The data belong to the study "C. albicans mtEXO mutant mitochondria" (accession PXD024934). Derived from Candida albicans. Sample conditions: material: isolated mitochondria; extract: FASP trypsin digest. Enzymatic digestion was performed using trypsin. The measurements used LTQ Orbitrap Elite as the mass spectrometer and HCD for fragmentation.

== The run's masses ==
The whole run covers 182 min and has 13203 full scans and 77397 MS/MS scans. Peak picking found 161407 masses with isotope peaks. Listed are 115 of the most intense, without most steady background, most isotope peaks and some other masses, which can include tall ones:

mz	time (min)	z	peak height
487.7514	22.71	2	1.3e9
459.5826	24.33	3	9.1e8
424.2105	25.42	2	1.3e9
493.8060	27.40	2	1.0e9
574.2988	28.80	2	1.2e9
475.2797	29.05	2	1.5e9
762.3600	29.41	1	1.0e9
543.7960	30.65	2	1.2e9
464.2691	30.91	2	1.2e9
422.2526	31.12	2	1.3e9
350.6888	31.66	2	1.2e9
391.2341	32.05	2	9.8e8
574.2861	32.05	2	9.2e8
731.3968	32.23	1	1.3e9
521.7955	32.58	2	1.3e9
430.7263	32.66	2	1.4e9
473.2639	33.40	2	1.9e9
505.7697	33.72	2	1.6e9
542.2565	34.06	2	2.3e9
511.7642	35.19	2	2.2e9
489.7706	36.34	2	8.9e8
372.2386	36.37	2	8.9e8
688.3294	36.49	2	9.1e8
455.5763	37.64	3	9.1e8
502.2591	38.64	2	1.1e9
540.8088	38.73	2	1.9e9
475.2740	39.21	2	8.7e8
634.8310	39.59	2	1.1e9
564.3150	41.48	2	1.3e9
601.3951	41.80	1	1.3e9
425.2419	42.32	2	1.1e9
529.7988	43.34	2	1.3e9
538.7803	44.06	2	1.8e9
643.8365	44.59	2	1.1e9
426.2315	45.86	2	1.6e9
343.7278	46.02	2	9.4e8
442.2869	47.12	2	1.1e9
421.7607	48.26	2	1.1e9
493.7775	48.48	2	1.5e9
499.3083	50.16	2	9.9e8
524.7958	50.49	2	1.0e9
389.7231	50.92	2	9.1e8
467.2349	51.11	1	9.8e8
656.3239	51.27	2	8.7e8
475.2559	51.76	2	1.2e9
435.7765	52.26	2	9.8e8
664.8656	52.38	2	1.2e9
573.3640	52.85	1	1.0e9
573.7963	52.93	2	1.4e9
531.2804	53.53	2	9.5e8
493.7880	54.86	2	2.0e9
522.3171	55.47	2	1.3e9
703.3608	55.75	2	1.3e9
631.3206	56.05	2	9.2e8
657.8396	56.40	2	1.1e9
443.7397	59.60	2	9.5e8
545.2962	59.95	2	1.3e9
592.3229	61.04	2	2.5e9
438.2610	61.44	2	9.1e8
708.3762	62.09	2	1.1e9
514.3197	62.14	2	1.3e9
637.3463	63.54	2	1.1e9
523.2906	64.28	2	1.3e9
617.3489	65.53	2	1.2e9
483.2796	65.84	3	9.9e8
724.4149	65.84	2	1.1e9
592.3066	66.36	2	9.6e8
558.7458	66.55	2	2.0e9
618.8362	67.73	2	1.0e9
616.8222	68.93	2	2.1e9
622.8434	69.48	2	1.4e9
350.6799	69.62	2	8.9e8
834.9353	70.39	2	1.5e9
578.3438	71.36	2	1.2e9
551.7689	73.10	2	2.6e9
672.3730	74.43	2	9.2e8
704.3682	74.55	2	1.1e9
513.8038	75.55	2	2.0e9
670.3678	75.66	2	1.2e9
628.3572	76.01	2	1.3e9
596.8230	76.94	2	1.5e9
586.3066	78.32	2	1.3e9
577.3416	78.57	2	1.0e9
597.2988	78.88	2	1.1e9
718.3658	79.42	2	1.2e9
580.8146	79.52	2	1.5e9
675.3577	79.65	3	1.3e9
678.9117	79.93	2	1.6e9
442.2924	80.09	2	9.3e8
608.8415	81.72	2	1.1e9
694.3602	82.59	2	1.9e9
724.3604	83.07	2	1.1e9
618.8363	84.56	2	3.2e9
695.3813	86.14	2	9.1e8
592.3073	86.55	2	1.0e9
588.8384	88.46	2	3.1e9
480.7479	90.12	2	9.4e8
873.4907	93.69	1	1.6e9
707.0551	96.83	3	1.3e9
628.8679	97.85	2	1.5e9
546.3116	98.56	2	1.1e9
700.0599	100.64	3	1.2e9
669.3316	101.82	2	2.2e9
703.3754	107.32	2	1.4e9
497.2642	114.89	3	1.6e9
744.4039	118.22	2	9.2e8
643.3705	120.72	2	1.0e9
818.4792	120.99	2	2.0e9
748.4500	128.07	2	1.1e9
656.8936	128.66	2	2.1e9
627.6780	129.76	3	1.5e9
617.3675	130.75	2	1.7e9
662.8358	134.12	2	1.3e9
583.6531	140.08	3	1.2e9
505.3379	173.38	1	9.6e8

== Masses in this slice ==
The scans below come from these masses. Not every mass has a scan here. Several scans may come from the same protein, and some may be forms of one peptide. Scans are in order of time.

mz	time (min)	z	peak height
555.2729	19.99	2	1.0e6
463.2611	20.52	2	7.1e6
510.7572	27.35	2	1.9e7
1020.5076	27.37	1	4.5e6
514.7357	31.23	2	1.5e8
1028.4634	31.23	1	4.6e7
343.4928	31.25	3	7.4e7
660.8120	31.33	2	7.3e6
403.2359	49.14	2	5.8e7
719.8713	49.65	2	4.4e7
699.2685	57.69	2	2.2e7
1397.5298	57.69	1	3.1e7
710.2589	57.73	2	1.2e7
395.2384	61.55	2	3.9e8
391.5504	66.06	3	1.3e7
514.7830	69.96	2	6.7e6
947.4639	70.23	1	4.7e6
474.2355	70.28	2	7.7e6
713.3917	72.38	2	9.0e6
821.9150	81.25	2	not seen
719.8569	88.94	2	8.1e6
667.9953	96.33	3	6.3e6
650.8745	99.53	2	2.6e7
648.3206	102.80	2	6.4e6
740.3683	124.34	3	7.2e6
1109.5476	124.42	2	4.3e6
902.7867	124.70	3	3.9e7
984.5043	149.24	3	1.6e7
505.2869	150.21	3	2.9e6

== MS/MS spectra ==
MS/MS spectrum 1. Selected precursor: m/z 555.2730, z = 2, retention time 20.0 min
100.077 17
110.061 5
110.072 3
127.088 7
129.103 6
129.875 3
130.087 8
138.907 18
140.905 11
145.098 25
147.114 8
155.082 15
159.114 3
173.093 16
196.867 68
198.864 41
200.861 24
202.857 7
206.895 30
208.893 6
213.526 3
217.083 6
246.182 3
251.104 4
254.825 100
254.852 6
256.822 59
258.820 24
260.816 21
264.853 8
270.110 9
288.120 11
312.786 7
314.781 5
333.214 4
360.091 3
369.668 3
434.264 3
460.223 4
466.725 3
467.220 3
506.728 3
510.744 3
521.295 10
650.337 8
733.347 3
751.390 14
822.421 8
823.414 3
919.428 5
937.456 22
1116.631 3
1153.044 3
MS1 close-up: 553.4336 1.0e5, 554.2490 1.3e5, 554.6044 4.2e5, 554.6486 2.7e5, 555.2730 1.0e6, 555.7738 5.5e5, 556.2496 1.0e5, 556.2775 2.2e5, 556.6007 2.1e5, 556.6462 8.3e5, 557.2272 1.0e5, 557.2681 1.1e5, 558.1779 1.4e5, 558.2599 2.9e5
Explained peaks:
mz,ion
147.114,y1 +K
246.182,y2 +V
333.214,y3 +S
434.264,y4 +T
521.295,y5 +S
650.337,y6 +E
751.390,y7 +T
822.421,y8 +A
937.456,y9 +D
173.093,b2 +AT
288.120,b3 +D
129.103,y1-H2O
130.087,y1-NH3
919.428,y9-H2O
460.223,y9-H2O 2+
510.744,y10-H2O 2+
155.082,b2-H2O
270.110,b3-H2O
145.098,a2
Plausible peptides:
- ATDATESTSVK (99%)

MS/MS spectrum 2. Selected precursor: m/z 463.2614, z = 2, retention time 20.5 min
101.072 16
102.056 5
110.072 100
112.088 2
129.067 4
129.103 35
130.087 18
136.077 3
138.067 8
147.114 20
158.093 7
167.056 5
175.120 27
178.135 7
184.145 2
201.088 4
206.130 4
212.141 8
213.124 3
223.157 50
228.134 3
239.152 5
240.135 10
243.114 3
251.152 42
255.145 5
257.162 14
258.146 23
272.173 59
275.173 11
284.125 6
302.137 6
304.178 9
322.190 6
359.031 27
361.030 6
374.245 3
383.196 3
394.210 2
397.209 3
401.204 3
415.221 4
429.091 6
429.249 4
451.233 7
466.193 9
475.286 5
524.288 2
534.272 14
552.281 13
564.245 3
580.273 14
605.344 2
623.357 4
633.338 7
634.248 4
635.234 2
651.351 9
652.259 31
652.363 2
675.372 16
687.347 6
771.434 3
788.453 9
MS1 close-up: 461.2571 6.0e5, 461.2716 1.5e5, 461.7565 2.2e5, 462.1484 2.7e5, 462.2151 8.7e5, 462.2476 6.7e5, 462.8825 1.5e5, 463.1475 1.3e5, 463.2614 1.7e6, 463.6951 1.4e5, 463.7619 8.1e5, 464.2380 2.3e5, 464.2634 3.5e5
Explained peaks:
mz,ion
147.114,y1 +K
275.173,y2 +Q
374.245,y3 +V
475.286,y4 +T
675.372,y6 +AE
788.453,y7 +L
251.152,b2 +HL
322.190,b3 +A
451.233,b4 +E
552.281,b5 +T
651.351,b6 +V
129.103,y1-H2O
130.087,y1-NH3
257.162,y2-H2O
258.146,y2-NH3
771.434,y7-NH3
304.178,b3-H2O
534.272,b5-H2O
633.338,b6-H2O
223.157,a2
524.288,a5
623.357,a6
201.088,internal AE
228.134,internal VQ
284.125,internal AET-H2O
302.137,internal AET
401.204,internal AETV
415.221,internal LAET
101.072,imm Q
102.056,imm E
110.072,imm H
Plausible peptides:
- HLAETVQK (99%)

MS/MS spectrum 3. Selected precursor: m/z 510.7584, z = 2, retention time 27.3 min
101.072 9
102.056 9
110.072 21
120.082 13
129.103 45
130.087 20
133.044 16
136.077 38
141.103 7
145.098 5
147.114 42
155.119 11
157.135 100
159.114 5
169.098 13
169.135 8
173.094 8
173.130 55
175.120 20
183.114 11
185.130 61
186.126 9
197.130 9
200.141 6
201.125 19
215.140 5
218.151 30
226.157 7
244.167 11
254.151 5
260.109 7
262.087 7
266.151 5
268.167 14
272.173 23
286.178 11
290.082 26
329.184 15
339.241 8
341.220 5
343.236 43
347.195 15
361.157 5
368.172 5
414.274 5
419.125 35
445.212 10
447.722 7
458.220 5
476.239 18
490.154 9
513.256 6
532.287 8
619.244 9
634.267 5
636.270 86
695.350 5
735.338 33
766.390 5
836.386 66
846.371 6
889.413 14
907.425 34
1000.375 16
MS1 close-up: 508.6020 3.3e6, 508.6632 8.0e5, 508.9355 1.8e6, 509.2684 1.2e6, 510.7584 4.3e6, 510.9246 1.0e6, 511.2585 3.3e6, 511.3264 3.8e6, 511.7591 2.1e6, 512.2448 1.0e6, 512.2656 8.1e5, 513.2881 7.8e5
Explained peaks:
mz,ion
147.114,y1 +K
218.151,y2 +A
347.195,y3 +E
476.239,y4 +E
636.270,y5 +C(+57.02)
735.338,y6 +V
368.172,y6 2+
836.386,y7 +T
907.425,y8 +A
185.130,b2 +LA
286.178,b3 +T
129.103,y1-H2O
130.087,y1-NH3
200.141,y2-H2O
201.125,y2-NH3
329.184,y3-H2O
619.244,y5-NH3
889.413,y8-H2O
445.212,y8-H2O 2+
268.167,b3-H2O
157.135,a2
145.098,internal AT-CO
173.094,internal AT
260.109,internal VC(+57.02)
262.087,internal C(+57.02)E-CO
290.082,internal C(+57.02)E
361.157,internal TVC(+57.02)
419.125,internal C(+57.02)EE
102.056,imm E
133.044,imm C(cam)
Plausible peptides:
- LATVC(+57.02)EEAK (99%)

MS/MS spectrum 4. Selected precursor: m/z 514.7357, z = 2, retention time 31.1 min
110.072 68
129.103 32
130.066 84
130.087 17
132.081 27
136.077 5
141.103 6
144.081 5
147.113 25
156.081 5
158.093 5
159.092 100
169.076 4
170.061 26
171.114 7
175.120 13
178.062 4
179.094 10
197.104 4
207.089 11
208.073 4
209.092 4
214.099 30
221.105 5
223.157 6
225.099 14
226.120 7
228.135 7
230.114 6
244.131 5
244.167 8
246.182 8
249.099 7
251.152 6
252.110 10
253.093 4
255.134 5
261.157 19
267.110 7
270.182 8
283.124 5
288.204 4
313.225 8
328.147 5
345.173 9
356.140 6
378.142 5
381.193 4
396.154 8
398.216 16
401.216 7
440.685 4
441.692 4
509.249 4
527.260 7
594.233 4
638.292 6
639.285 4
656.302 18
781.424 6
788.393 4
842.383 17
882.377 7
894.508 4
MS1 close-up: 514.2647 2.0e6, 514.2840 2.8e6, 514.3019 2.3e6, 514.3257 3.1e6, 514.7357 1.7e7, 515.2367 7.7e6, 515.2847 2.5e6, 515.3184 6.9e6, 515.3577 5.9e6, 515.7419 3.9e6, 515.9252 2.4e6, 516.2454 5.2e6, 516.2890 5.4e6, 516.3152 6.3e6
Explained peaks:
mz,ion
147.113,y1 +K
261.157,y2 +N
398.216,y3 +H
527.260,y4 +E
656.302,y5 +E
842.383,y6 +W
129.103,y1-H2O
130.087,y1-NH3
244.131,y2-NH3
381.193,y3-NH3
509.249,y4-H2O
638.292,y5-H2O
345.173,a2
249.099,internal EH-H2O
252.110,internal HN
267.110,internal EH
378.142,internal EEH-H2O
396.154,internal EEH
110.072,imm H
159.092,imm W
Plausible peptides:
- WWEEHNK (99%)

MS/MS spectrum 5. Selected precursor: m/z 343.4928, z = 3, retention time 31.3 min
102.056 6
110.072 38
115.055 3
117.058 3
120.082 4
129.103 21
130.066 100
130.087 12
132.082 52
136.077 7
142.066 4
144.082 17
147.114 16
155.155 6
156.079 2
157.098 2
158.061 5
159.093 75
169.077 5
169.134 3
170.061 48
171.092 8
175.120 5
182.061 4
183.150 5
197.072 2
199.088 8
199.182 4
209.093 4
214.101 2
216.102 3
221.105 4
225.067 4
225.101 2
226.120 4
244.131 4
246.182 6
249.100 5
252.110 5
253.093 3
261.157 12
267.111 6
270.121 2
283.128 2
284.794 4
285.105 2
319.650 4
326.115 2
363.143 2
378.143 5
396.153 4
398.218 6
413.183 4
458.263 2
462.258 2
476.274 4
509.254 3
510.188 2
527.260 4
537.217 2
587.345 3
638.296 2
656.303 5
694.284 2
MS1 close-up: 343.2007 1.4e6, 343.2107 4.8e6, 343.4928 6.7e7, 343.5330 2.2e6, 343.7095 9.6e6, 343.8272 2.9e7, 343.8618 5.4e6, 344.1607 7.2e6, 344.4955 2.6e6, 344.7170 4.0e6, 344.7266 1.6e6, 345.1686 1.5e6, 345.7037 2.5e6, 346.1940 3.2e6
Same neutral mass as scan 4, at another charge and at about the same time. Shared peaks include scan 4's y1, y2, y3, y4 and y5.
Explained peaks:
mz,ion
147.114,y1 +K
261.157,y2 +N
398.218,y3 +H
527.260,y4 +E
656.303,y5 +E
129.103,y1-H2O
130.087,y1-NH3
244.131,y2-NH3
509.254,y4-H2O
638.296,y5-H2O
319.650,y5-H2O 2+
413.183,y6-NH3 2+
378.143,internal EEH-H2O
396.153,internal EEH
102.056,imm E
110.072,imm H
159.093,imm W
Plausible peptides:
- WWEEHNK (99%)

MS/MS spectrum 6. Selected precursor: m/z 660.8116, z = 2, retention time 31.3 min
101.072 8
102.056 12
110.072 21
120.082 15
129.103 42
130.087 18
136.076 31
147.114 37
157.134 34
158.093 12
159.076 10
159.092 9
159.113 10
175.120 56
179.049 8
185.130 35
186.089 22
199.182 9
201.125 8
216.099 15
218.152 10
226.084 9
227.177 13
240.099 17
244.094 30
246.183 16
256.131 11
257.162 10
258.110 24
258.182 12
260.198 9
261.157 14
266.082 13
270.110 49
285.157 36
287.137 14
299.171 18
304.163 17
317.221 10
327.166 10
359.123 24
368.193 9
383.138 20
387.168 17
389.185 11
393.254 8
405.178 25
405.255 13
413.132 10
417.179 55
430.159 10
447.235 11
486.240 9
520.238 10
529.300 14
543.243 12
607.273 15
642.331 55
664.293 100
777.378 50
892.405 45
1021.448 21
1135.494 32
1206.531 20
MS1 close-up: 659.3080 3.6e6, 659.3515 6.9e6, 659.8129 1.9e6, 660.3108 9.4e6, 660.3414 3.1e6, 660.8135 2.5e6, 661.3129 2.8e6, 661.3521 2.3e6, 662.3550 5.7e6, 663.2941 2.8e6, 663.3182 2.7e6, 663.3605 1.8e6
Explained peaks:
mz,ion
175.120,y1 +R
304.163,y2 +E
520.238,y4 +SE
607.273,y5 +S
664.293,y6 +G
777.378,y7 +I
892.405,y8 +D
1021.448,y9 +E
1135.494,y10 +N
1206.531,y11 +A
185.130,b2 +IA
299.171,b3 +N
543.243,b5 +ED
158.093,y1-NH3
287.137,y2-NH3
157.134,a2
359.123,internal NED
430.159,internal ANED
102.056,imm E
Plausible peptides:
- IANEDIGSSEER picked at isotope +1 (99%)

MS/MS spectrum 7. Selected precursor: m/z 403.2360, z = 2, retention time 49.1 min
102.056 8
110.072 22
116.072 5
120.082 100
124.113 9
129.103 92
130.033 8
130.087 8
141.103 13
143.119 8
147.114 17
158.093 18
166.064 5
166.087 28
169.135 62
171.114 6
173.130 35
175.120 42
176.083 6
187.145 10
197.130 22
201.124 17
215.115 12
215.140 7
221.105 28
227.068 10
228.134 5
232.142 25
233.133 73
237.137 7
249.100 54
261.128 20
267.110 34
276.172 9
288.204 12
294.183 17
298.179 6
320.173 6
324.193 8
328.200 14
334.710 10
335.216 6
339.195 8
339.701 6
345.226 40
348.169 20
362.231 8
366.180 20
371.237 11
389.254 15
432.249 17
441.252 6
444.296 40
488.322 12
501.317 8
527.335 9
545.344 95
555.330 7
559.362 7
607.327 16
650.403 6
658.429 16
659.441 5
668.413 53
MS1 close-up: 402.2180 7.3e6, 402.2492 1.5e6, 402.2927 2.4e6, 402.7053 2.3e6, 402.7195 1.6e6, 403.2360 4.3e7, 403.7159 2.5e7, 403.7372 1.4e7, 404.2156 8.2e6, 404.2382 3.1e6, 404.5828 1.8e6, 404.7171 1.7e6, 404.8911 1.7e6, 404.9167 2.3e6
Explained peaks:
mz,ion
175.120,y1 +R
232.142,y2 +G
345.226,y3 +L
444.296,y4 +V
545.344,y5 +T
658.429,y6 +L
261.128,b2 +M(+15.99)L
158.093,y1-NH3
215.115,y2-NH3
328.200,y3-NH3
527.335,y5-H2O
197.130,b2-CH4SO
298.179,b3-CH4SO
233.133,a2
371.237,parent-CH4SO 2+
Plausible peptides:
- M(+15.99)LTVLGR (99%)

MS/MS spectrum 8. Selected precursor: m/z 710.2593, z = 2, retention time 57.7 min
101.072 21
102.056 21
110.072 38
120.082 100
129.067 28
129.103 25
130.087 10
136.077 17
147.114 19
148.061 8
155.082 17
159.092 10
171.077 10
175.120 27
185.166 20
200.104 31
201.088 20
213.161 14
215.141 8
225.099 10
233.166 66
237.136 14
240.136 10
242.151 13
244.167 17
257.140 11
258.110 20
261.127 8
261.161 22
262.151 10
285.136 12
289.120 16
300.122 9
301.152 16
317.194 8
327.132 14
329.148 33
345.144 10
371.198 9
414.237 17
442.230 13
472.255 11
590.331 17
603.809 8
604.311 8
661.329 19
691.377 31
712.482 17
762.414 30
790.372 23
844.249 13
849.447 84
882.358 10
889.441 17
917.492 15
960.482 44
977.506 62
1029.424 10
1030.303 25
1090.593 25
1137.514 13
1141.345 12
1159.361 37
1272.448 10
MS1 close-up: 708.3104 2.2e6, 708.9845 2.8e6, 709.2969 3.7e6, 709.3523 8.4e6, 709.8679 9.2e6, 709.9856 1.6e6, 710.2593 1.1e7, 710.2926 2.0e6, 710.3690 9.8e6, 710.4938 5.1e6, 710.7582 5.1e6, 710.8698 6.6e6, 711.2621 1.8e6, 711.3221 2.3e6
Explained peaks:
mz,ion
148.061,y1 +E
844.249,y7
1030.303,y9 +GE
1159.361,y10 +E
261.161,b2 +FL
1272.448,b11
1141.345,y10-H2O
233.166,a2
102.056,imm E
120.082,imm F
Plausible peptides:
- FLEGEGEEEDDE and a sodium ion in place of a proton (+21.982 Da), position not fixed by the fragments (35%)

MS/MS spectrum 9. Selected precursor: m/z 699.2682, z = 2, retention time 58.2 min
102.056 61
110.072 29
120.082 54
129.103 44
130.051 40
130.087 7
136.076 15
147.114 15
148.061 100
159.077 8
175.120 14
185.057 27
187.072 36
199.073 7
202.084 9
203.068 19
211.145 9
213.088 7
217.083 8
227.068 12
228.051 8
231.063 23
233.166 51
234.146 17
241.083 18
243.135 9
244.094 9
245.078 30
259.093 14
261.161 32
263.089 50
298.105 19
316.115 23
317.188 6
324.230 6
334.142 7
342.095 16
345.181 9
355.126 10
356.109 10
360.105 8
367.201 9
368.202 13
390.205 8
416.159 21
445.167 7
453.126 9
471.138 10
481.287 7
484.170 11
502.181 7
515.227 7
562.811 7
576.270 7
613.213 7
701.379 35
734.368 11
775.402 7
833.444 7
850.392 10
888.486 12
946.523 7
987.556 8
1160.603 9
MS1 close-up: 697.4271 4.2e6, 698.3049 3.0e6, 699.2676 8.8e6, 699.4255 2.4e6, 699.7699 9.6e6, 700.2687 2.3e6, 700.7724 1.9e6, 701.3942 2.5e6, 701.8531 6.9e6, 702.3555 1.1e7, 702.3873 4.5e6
Explained peaks:
mz,ion
148.061,y1 +E
263.089,y2 +D
261.161,b2 +FL
390.205,b3 +E
576.270,b5 +GE
130.051,y1-H2O
245.078,y2-H2O
360.105,y3-H2O
233.166,a2
244.094,internal GEG
298.105,internal EGE-H2O
316.115,internal EGE
102.056,imm E
120.082,imm F
Plausible peptides:
- FLEGEGEEEDDE (85%)

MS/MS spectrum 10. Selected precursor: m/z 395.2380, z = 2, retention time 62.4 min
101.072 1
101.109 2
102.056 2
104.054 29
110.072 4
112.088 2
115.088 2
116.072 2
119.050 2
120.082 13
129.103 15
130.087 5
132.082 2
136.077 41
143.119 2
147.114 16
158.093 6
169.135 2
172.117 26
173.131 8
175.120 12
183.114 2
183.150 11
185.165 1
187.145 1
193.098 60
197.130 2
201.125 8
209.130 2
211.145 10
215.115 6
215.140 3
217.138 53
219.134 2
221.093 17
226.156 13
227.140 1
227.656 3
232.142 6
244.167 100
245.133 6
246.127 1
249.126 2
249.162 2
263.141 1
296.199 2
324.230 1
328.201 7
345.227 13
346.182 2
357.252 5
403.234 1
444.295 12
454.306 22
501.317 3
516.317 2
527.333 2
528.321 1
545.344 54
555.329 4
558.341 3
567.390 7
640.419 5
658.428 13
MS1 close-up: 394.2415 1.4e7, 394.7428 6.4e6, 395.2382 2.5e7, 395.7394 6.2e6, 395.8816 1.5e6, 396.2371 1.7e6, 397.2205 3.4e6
Compared with scan 7, the neutral mass is about 16.00 Da lighter. The peaks in common include scan 7's y1, y2, y3, y4, y5 and y6. Shifted by that mass: scan 7's b2 to 245.133.
Explained peaks:
mz,ion
175.120,y1 +R
232.142,y2 +G
345.227,y3 +L
444.295,y4 +V
545.344,y5 +T
658.428,y6 +L
245.133,b2 +ML
346.182,b3 +T
558.341,b5 +VL
158.093,y1-NH3
215.115,y2-NH3
328.201,y3-NH3
527.333,y5-H2O
528.321,y5-NH3
640.419,y6-H2O
217.138,a2
104.054,imm M
112.088,imm R-NH3
Plausible peptides:
- MLTVLGR (99%)

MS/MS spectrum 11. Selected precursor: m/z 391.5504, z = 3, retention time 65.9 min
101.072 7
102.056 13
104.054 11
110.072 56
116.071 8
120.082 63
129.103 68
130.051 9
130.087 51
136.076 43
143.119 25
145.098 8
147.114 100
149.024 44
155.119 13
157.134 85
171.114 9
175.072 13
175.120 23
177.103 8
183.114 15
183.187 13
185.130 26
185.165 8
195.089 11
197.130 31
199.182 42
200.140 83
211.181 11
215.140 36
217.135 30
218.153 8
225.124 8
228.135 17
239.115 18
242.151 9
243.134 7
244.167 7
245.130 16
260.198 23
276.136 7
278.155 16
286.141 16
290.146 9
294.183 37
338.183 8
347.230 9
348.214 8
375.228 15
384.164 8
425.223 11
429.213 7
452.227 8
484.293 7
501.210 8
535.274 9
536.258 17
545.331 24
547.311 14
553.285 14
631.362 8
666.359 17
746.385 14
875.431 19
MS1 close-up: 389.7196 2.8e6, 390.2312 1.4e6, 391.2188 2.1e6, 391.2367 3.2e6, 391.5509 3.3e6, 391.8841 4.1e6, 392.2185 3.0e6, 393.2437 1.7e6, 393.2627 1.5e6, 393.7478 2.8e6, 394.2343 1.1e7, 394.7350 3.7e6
Explained peaks:
mz,ion
147.114,y1 +K
347.230,y3 +TV
484.293,y4 +H
631.362,y5 +F
746.385,y6 +D
875.431,y7 +E
185.130,b2 +LA
129.103,y1-H2O
130.087,y1-NH3
429.213,y7-H2O 2+
157.134,a2
338.183,internal HTV
501.210,internal DFHT
102.056,imm E
110.072,imm H
120.082,imm F
Plausible peptides:
- LALEDFHTVK (99%)

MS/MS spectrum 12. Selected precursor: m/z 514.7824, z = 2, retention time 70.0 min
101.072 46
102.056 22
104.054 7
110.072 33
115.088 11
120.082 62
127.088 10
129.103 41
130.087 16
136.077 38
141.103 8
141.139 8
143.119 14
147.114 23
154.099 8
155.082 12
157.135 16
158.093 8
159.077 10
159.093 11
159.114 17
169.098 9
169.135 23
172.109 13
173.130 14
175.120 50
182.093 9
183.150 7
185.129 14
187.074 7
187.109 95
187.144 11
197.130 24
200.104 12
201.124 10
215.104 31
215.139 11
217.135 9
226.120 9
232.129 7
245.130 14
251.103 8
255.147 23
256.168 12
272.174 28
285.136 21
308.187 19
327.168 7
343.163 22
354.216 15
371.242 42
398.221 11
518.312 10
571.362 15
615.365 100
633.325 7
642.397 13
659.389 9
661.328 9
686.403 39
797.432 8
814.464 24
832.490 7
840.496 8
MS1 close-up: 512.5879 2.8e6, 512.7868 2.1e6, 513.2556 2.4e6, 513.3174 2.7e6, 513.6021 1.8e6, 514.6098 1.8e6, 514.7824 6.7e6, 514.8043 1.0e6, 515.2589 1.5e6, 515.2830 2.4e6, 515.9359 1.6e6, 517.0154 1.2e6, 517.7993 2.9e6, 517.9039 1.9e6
Explained peaks:
mz,ion
175.120,y1 +R
272.174,y2 +P
371.242,y3 +V
518.312,y4 +F
615.365,y5 +P
308.187,y5 2+
686.403,y6 +A
814.464,y7 +Q
215.104,b2 +DV
343.163,b3 +Q
158.093,y1-NH3
255.147,y2-NH3
354.216,y3-NH3
797.432,y7-NH3
187.109,a2
141.103,internal AP-CO
169.098,internal AP
169.135,internal VP-CO
172.109,internal QA-CO
197.130,internal VP
200.104,internal QA
217.135,internal PF-CO
245.130,internal PF
101.072,imm Q
120.082,imm F
Plausible peptides:
- DVQAPFVPR (99%)

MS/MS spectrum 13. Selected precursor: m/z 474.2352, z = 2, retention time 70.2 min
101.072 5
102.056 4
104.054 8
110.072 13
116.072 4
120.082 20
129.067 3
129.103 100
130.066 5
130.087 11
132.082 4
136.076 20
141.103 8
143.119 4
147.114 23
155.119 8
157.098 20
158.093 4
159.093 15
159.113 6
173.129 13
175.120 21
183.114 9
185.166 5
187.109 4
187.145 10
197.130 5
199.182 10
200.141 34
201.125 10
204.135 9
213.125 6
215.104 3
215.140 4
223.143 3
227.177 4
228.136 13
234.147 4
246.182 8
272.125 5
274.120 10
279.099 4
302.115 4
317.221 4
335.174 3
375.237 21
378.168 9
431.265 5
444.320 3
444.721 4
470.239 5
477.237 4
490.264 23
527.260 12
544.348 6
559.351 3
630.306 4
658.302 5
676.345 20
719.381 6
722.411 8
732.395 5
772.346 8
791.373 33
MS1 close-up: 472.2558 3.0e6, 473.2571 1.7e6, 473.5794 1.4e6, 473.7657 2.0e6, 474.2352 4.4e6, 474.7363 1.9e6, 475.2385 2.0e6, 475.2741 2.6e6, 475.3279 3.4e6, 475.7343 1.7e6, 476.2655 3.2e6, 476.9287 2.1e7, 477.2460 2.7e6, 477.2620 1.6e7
Explained peaks:
mz,ion
175.120,y1 +R
375.237,y3 +SI
490.264,y4 +D
676.345,y5 +W
791.373,y6 +D
157.098,b2 +GV
272.125,b3 +D
158.093,y1-NH3
129.103,a2
159.093,imm W
Plausible peptides:
- GVDWDSIR (99%)

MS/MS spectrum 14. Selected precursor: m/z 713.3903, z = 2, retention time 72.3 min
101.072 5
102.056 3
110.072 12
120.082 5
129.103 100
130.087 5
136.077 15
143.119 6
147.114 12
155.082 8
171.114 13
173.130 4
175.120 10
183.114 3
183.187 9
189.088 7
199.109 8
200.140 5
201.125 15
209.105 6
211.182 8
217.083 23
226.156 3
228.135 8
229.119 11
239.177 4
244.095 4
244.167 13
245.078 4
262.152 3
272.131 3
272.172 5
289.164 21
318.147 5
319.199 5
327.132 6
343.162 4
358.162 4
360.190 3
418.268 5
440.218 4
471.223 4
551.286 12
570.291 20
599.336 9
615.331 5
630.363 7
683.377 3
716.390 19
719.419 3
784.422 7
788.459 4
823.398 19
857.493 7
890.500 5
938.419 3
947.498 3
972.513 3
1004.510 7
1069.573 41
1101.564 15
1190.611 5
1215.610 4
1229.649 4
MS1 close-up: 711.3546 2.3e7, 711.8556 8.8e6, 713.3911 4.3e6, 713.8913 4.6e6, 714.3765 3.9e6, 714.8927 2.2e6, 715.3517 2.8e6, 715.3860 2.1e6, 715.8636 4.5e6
Explained peaks:
mz,ion
175.120,y1 +R
289.164,y2 +N
630.363,y5 +LID
857.493,y7 +NI
972.513,y8 +D
1069.573,y9 +P
599.336,y10 2+ +K
229.119,b2 +DI
551.286,b5-H2O
201.125,a2
327.132,internal PDN
343.162,internal DNI
440.218,internal PDNI
Plausible peptides:
- DIKPDNILIDNR (99%)

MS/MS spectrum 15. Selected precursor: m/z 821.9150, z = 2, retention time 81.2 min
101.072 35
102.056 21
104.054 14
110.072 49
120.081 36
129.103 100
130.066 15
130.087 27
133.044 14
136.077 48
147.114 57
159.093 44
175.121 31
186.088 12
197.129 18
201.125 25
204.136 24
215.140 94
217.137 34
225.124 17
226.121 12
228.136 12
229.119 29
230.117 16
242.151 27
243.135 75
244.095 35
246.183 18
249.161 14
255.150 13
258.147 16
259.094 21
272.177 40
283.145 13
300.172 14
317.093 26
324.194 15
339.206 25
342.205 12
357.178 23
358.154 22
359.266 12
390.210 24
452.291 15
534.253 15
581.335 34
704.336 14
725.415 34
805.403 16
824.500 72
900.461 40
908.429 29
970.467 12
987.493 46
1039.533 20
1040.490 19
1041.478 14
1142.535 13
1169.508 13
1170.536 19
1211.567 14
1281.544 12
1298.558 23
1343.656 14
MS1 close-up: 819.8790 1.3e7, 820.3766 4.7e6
Explained peaks:
mz,ion
147.114,y1 +K
704.336,y7
900.461,y9 +PV
987.493,y10 +S
1343.656,y13 +DQL
300.172,b2 +WL
129.103,y1-H2O
130.087,y1-NH3
258.147,y2-NH3
970.467,y10-NH3
272.177,a2
101.072,imm Q
159.093,imm W
Plausible peptides:
- WLDQLSPVNSNGGQK (90%)

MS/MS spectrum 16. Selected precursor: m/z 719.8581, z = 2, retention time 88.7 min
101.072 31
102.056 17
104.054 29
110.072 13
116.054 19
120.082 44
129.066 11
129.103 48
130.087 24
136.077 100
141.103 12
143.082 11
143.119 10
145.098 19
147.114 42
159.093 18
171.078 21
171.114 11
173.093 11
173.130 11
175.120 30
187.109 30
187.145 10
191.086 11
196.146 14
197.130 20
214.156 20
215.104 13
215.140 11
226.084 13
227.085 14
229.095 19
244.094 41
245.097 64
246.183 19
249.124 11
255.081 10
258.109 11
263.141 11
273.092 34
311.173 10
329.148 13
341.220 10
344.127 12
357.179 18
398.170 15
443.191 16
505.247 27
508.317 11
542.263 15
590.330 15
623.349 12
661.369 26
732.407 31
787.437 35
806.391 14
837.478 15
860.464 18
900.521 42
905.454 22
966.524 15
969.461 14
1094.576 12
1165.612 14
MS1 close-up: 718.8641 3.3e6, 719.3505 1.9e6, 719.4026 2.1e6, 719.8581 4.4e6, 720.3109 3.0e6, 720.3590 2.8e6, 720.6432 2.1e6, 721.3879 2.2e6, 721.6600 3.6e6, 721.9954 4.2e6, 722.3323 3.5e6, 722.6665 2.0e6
Explained peaks:
mz,ion
147.114,y1 +K
505.247,y4 +PTC(+57.02)
806.391,y7 +GPF
969.461,y8 +Y
244.094,b2 +EN
357.179,b3 +I
129.103,y1-H2O
130.087,y1-NH3
226.084,b2-H2O
102.056,a1
341.220,internal NII
120.082,imm F
136.077,imm Y
Plausible peptides:
- ENIIYGPFPTC(+57.02)K (99%)

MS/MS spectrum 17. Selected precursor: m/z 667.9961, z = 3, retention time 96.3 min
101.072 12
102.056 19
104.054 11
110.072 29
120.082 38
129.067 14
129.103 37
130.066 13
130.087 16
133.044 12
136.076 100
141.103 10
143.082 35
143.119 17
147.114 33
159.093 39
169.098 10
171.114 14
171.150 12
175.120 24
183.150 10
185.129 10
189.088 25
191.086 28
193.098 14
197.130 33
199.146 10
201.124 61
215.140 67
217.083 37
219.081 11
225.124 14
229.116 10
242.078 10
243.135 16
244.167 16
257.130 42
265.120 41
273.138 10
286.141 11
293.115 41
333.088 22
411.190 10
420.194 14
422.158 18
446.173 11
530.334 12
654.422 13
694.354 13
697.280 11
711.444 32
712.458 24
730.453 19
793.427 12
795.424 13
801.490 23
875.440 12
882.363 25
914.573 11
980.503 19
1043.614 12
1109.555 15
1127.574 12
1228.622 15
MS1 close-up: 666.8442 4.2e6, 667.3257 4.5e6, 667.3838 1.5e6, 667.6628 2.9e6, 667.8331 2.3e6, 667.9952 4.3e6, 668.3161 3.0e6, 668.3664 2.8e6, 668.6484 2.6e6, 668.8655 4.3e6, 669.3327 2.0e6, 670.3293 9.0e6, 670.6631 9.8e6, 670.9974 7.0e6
Explained peaks:
mz,ion
147.114,y1 +K
795.424,y6
980.503,y8 +GQ
1127.574,y9 +F
1228.622,y10 +T
243.135,b2 +EI
129.103,y1-H2O
130.087,y1-NH3
1109.555,y9-H2O
225.124,b2-H2O
102.056,a1
215.140,a2
333.088,internal GC(+57.02)D
446.173,internal IGC(+57.02)D
101.072,imm Q
104.054,imm M
120.082,imm F
133.044,imm C(cam)
136.076,imm Y
Plausible peptides:
- EIGC(+57.02)DVVTFGQYMRPTK picked at isotope +1 (90%)

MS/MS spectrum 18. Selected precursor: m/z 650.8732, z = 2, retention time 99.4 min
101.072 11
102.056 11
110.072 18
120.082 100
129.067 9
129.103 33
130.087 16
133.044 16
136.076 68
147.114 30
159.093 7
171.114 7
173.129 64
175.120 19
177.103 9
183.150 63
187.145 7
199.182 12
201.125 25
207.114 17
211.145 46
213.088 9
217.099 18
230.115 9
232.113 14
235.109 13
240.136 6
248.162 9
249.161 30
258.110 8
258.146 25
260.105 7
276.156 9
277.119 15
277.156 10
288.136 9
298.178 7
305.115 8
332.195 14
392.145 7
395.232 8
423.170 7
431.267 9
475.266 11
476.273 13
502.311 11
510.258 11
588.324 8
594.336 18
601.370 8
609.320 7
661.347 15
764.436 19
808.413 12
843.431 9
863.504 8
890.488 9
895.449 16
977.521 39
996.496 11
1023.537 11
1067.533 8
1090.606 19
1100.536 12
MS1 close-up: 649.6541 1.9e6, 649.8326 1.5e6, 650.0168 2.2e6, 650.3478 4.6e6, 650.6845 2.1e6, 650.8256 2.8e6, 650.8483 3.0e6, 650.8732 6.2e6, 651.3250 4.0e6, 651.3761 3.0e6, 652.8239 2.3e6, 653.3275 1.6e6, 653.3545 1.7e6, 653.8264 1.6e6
Explained peaks:
mz,ion
147.114,y1 +K
276.156,y2 +E
476.273,y4 +SI
890.488,y8
977.521,y9 +S
1090.606,y10 +L
594.336,y11 2+ +P
211.145,b2 +LP
129.103,y1-H2O
130.087,y1-NH3
258.146,y2-H2O
183.150,a2
298.178,internal PLS
102.056,imm E
Plausible peptides:
- LPLSSDVLSIEK (99%)
Apparently also in the isolation window: FSATSFWTQAR [z=2] - y1 175.120, b2 235.109, y4 475.266, y5 661.347, y6 808.413, y7 895.449, y8 996.496, y9 1067.533

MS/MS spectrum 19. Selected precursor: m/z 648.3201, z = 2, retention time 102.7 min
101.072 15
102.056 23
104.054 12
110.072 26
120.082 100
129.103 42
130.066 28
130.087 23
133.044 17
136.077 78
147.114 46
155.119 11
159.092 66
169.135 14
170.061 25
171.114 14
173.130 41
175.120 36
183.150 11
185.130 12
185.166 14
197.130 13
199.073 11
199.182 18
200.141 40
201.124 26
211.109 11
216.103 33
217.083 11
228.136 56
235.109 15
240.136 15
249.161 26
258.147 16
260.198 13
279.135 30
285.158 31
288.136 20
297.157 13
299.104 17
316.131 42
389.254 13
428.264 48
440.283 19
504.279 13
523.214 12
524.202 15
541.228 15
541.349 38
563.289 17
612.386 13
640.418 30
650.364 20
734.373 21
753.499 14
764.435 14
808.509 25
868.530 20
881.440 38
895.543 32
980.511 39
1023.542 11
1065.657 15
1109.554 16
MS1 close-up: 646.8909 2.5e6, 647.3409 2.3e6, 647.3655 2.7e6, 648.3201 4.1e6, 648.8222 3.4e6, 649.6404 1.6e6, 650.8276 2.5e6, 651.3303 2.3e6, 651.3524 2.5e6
Explained peaks:
mz,ion
175.120,y1 +R
389.254,y3 +IT
504.279,y4 +D
734.373,y6 +TE
881.440,y7 +F
980.511,y8 +V
1109.554,y9 +E
316.131,b2 +WE
288.136,a2
102.056,imm E
120.082,imm F
159.092,imm W
Plausible peptides:
- WEVFTEDITR (99%)
Apparently also in the isolation window: NLGISPVPINLR [z=2] - b2 228.136, b3 285.158, y5 612.386, y7 808.509, y8 895.543

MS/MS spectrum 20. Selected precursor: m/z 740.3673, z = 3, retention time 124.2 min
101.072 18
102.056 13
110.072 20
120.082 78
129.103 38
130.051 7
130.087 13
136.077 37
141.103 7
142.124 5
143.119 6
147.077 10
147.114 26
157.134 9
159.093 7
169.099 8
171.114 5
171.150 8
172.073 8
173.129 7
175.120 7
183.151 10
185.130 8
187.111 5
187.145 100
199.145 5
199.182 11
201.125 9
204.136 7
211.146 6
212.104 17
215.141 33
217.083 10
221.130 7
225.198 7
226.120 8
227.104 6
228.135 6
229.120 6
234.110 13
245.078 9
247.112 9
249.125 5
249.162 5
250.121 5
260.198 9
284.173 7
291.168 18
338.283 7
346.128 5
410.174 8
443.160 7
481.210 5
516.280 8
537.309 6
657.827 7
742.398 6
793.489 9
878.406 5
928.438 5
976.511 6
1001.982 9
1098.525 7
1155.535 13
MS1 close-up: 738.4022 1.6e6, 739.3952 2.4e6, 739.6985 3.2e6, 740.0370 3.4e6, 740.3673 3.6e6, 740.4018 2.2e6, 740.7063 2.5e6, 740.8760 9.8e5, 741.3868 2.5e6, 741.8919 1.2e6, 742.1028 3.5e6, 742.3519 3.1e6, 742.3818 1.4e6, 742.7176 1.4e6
Explained peaks:
mz,ion
147.114,y1 +K
204.136,y2 +G
291.168,y3 +S
537.309,y5 +FV
1098.525,y10
1155.535,y11 +G
928.438,y17 2+
1001.982,y18 2+ +F
215.141,b2 +TI
129.103,y1-H2O
130.087,y1-NH3
187.111,y2-NH3
187.145,a2
217.083,internal TD
221.130,internal FT-CO
228.135,internal LN
245.078,internal DE
249.125,internal FT
346.128,internal TDE
102.056,imm E
120.082,imm F
Plausible peptides:
- TIFTDELNKGPSFDDFVSGK picked at isotope +2 (90%)

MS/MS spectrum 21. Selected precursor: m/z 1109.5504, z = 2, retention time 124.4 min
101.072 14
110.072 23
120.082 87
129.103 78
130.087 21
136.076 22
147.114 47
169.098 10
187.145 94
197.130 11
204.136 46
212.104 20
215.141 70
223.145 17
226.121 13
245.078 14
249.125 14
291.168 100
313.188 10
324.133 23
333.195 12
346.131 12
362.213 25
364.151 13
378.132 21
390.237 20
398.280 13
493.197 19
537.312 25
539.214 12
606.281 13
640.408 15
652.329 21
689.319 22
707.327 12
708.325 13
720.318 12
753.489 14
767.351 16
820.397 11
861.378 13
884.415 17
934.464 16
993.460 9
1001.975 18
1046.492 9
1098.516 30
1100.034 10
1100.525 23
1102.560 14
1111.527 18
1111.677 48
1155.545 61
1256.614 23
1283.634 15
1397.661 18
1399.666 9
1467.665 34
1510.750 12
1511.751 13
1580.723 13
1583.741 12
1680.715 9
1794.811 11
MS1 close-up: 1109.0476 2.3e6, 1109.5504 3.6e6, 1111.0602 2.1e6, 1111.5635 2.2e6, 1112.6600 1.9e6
Explained peaks:
mz,ion
147.114,y1 +K
204.136,y2 +G
291.168,y3 +S
390.237,y4 +V
537.312,y5 +F
652.329,y6 +D
767.351,y7 +D
1098.516,y10 +PSF
1155.545,y11 +G
1283.634,y12 +K
1397.661,y13 +N
1510.750,y14 +L
1001.975,y18 2+
215.141,b2 +TI
362.213,b3 +F
707.327,b6 +TDE
820.397,b7 +L
934.464,b8 +N
129.103,y1-H2O
130.087,y1-NH3
993.460,y18-NH3 2+
197.130,b2-H2O
689.319,b6-H2O
1102.560,b10-NH3
187.145,a2
1100.034,parent-H2O 2+
1100.525,parent-NH3 2+
245.078,internal DE
249.125,internal FT
364.151,internal FTD
378.132,internal FDD
493.197,internal FTDE
120.082,imm F
708.325,b6 13C
1511.751,y14 13C
Plausible peptides:
- TIFTDELNKGPSFDDFVSGK picked at isotope +1 (99%)

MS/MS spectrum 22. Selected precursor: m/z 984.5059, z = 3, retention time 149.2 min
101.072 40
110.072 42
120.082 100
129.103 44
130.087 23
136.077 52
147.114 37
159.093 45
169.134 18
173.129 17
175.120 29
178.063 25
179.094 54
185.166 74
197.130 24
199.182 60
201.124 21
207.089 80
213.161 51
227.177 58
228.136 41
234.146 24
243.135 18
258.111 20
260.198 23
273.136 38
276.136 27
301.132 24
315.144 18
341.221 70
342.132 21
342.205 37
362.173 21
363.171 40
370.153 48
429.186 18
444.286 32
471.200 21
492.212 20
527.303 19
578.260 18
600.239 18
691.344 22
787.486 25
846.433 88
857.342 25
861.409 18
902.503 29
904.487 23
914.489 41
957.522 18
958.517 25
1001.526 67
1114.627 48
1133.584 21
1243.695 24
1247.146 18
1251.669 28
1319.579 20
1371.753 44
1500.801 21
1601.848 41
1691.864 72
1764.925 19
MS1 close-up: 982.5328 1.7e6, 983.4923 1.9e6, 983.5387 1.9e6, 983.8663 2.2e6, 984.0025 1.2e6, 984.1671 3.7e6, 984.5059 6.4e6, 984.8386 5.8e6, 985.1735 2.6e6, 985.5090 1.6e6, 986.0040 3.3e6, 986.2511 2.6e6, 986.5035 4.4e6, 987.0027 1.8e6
Explained peaks:
mz,ion
147.114,y1 +K
260.198,y2 +I
914.489,y8
1001.526,y9 +S
1251.669,y11 +HL
1691.864,y15
846.433,y15 2+
227.177,b2 +IL
341.221,b3 +N
527.303,b4 +W
129.103,y1-H2O
130.087,y1-NH3
199.182,a2
342.132,internal PED
342.205,internal DLI
363.171,internal SFQ
492.212,internal QESF
578.260,internal PEDVH
691.344,internal PEDVHL
101.072,imm Q
110.072,imm H
120.082,imm F
159.093,imm W
Plausible peptides:
- ILNWQESFQIPEDVHLSPEAEDLIK picked at isotope +1 (90%)

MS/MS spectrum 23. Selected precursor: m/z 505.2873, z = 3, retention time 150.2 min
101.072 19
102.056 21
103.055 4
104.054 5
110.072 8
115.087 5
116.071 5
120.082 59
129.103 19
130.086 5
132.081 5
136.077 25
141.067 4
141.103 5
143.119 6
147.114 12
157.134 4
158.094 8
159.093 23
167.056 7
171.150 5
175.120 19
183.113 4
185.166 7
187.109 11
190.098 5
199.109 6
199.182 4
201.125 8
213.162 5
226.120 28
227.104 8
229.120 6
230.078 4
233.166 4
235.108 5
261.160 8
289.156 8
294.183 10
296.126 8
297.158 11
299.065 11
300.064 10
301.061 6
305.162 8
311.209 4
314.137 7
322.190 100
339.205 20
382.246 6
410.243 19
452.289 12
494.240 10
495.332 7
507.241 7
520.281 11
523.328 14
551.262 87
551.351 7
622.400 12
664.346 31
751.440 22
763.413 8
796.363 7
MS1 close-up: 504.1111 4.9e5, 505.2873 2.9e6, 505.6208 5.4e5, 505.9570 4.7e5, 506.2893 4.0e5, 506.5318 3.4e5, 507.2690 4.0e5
Explained peaks:
mz,ion
175.120,y1 +R
322.190,y2 +F
494.240,y4 +GD
551.262,y5 +G
664.346,y6 +L
763.413,y7 +V
297.158,b3 +APQ
410.243,b4 +I
523.328,b5 +L
622.400,b6 +V
751.440,b7 +E
158.094,y1-NH3
305.162,y2-NH3
141.103,a2
382.246,a4
495.332,a5
185.166,internal LV-CO
201.125,internal VE-CO
213.162,internal LV
226.120,internal PQ
229.120,internal VE
230.078,internal GGD
339.205,internal PQI
452.289,internal PQIL
101.072,imm Q
102.056,imm E
120.082,imm F
Plausible peptides:
- APQILVEVLGGDFR (99%)

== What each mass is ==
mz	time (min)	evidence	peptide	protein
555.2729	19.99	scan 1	ATDATESTSVK	LAB5
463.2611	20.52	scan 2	HLAETVQK	LAB5
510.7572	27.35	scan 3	LATVC(+57.02)EEAK	LAB5
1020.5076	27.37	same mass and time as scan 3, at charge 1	LATVC(+57.02)EEAK	LAB5
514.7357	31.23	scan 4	WWEEHNK	QCR9
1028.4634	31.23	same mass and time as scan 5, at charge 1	WWEEHNK	QCR9
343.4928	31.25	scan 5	WWEEHNK	QCR9
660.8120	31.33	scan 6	IANEDIGSSEER picked at isotope +1	CBK1
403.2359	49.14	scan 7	M(+15.99)LTVLGR	QCR9
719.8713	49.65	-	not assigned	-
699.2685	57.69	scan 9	FLEGEGEEEDDE	QCR9
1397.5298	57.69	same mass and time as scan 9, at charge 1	FLEGEGEEEDDE	QCR9
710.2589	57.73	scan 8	FLEGEGEEEDDE with a sodium ion in place of a proton (+21.982 Da); the site is not settled (only a guess)	QCR9, if the peptide is right
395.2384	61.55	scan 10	MLTVLGR	QCR9
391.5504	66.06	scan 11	LALEDFHTVK	CBK1
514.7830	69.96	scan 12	DVQAPFVPR	CBK1
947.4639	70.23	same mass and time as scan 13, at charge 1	GVDWDSIR	CBK1
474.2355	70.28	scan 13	GVDWDSIR	CBK1
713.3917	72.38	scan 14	DIKPDNILIDNR	CBK1
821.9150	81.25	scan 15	WLDQLSPVNSNGGQK	Uncharacterized protein (A0A1D8PEZ3)
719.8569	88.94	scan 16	ENIIYGPFPTC(+57.02)K	Uncharacterized protein (A0A1D8PEZ3)
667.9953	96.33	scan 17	EIGC(+57.02)DVVTFGQYMRPTK picked at isotope +1	LAB5
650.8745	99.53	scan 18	LPLSSDVLSIEK	Uncharacterized protein (A0A1D8PEZ3)
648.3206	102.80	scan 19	WEVFTEDITR	CBK1
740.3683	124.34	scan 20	TIFTDELNKGPSFDDFVSGK picked at isotope +2	LAB5
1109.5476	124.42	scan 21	TIFTDELNKGPSFDDFVSGK picked at isotope +1	LAB5
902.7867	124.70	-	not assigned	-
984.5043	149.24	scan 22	ILNWQESFQIPEDVHLSPEAEDLIK picked at isotope +1	CBK1
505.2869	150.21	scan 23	APQILVEVLGGDFR	LAB5

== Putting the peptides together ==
- Scans 1, 2, 3, 17, 20, 21 and 23: 6 peptides of Lipoyl synthase, mitochondrial (LAB5, P0CH67). These scans cover residues 22-32, 38-57, 103-111, 192-199, 204-217 and 298-314 of its 386 residues.
- Scans 4, 5, 7, 9 and 10: 3 peptides of Cytochrome b-c1 complex subunit 9, mitochondrial (QCR9, A0A1D8PLP3). These scans cover residues 1-7, 37-43 and 54-65 of its 65 residues. Scan 8 may belong here too.
- Scans 6, 11, 12, 13, 14, 19 and 22: 7 peptides of Serine/threonine-protein kinase CBK1 (CBK1, Q5AP53). These scans cover residues 296-307, 330-339, 427-436, 458-469, 598-622 and 649-665 of its 732 residues.
- Scans 15, 16 and 18: 3 peptides of Uncharacterized protein (CAALFM_C110890CA, A0A1D8PEZ3). These scans cover residues 62-73, 117-128 and 200-214 of its 278 residues.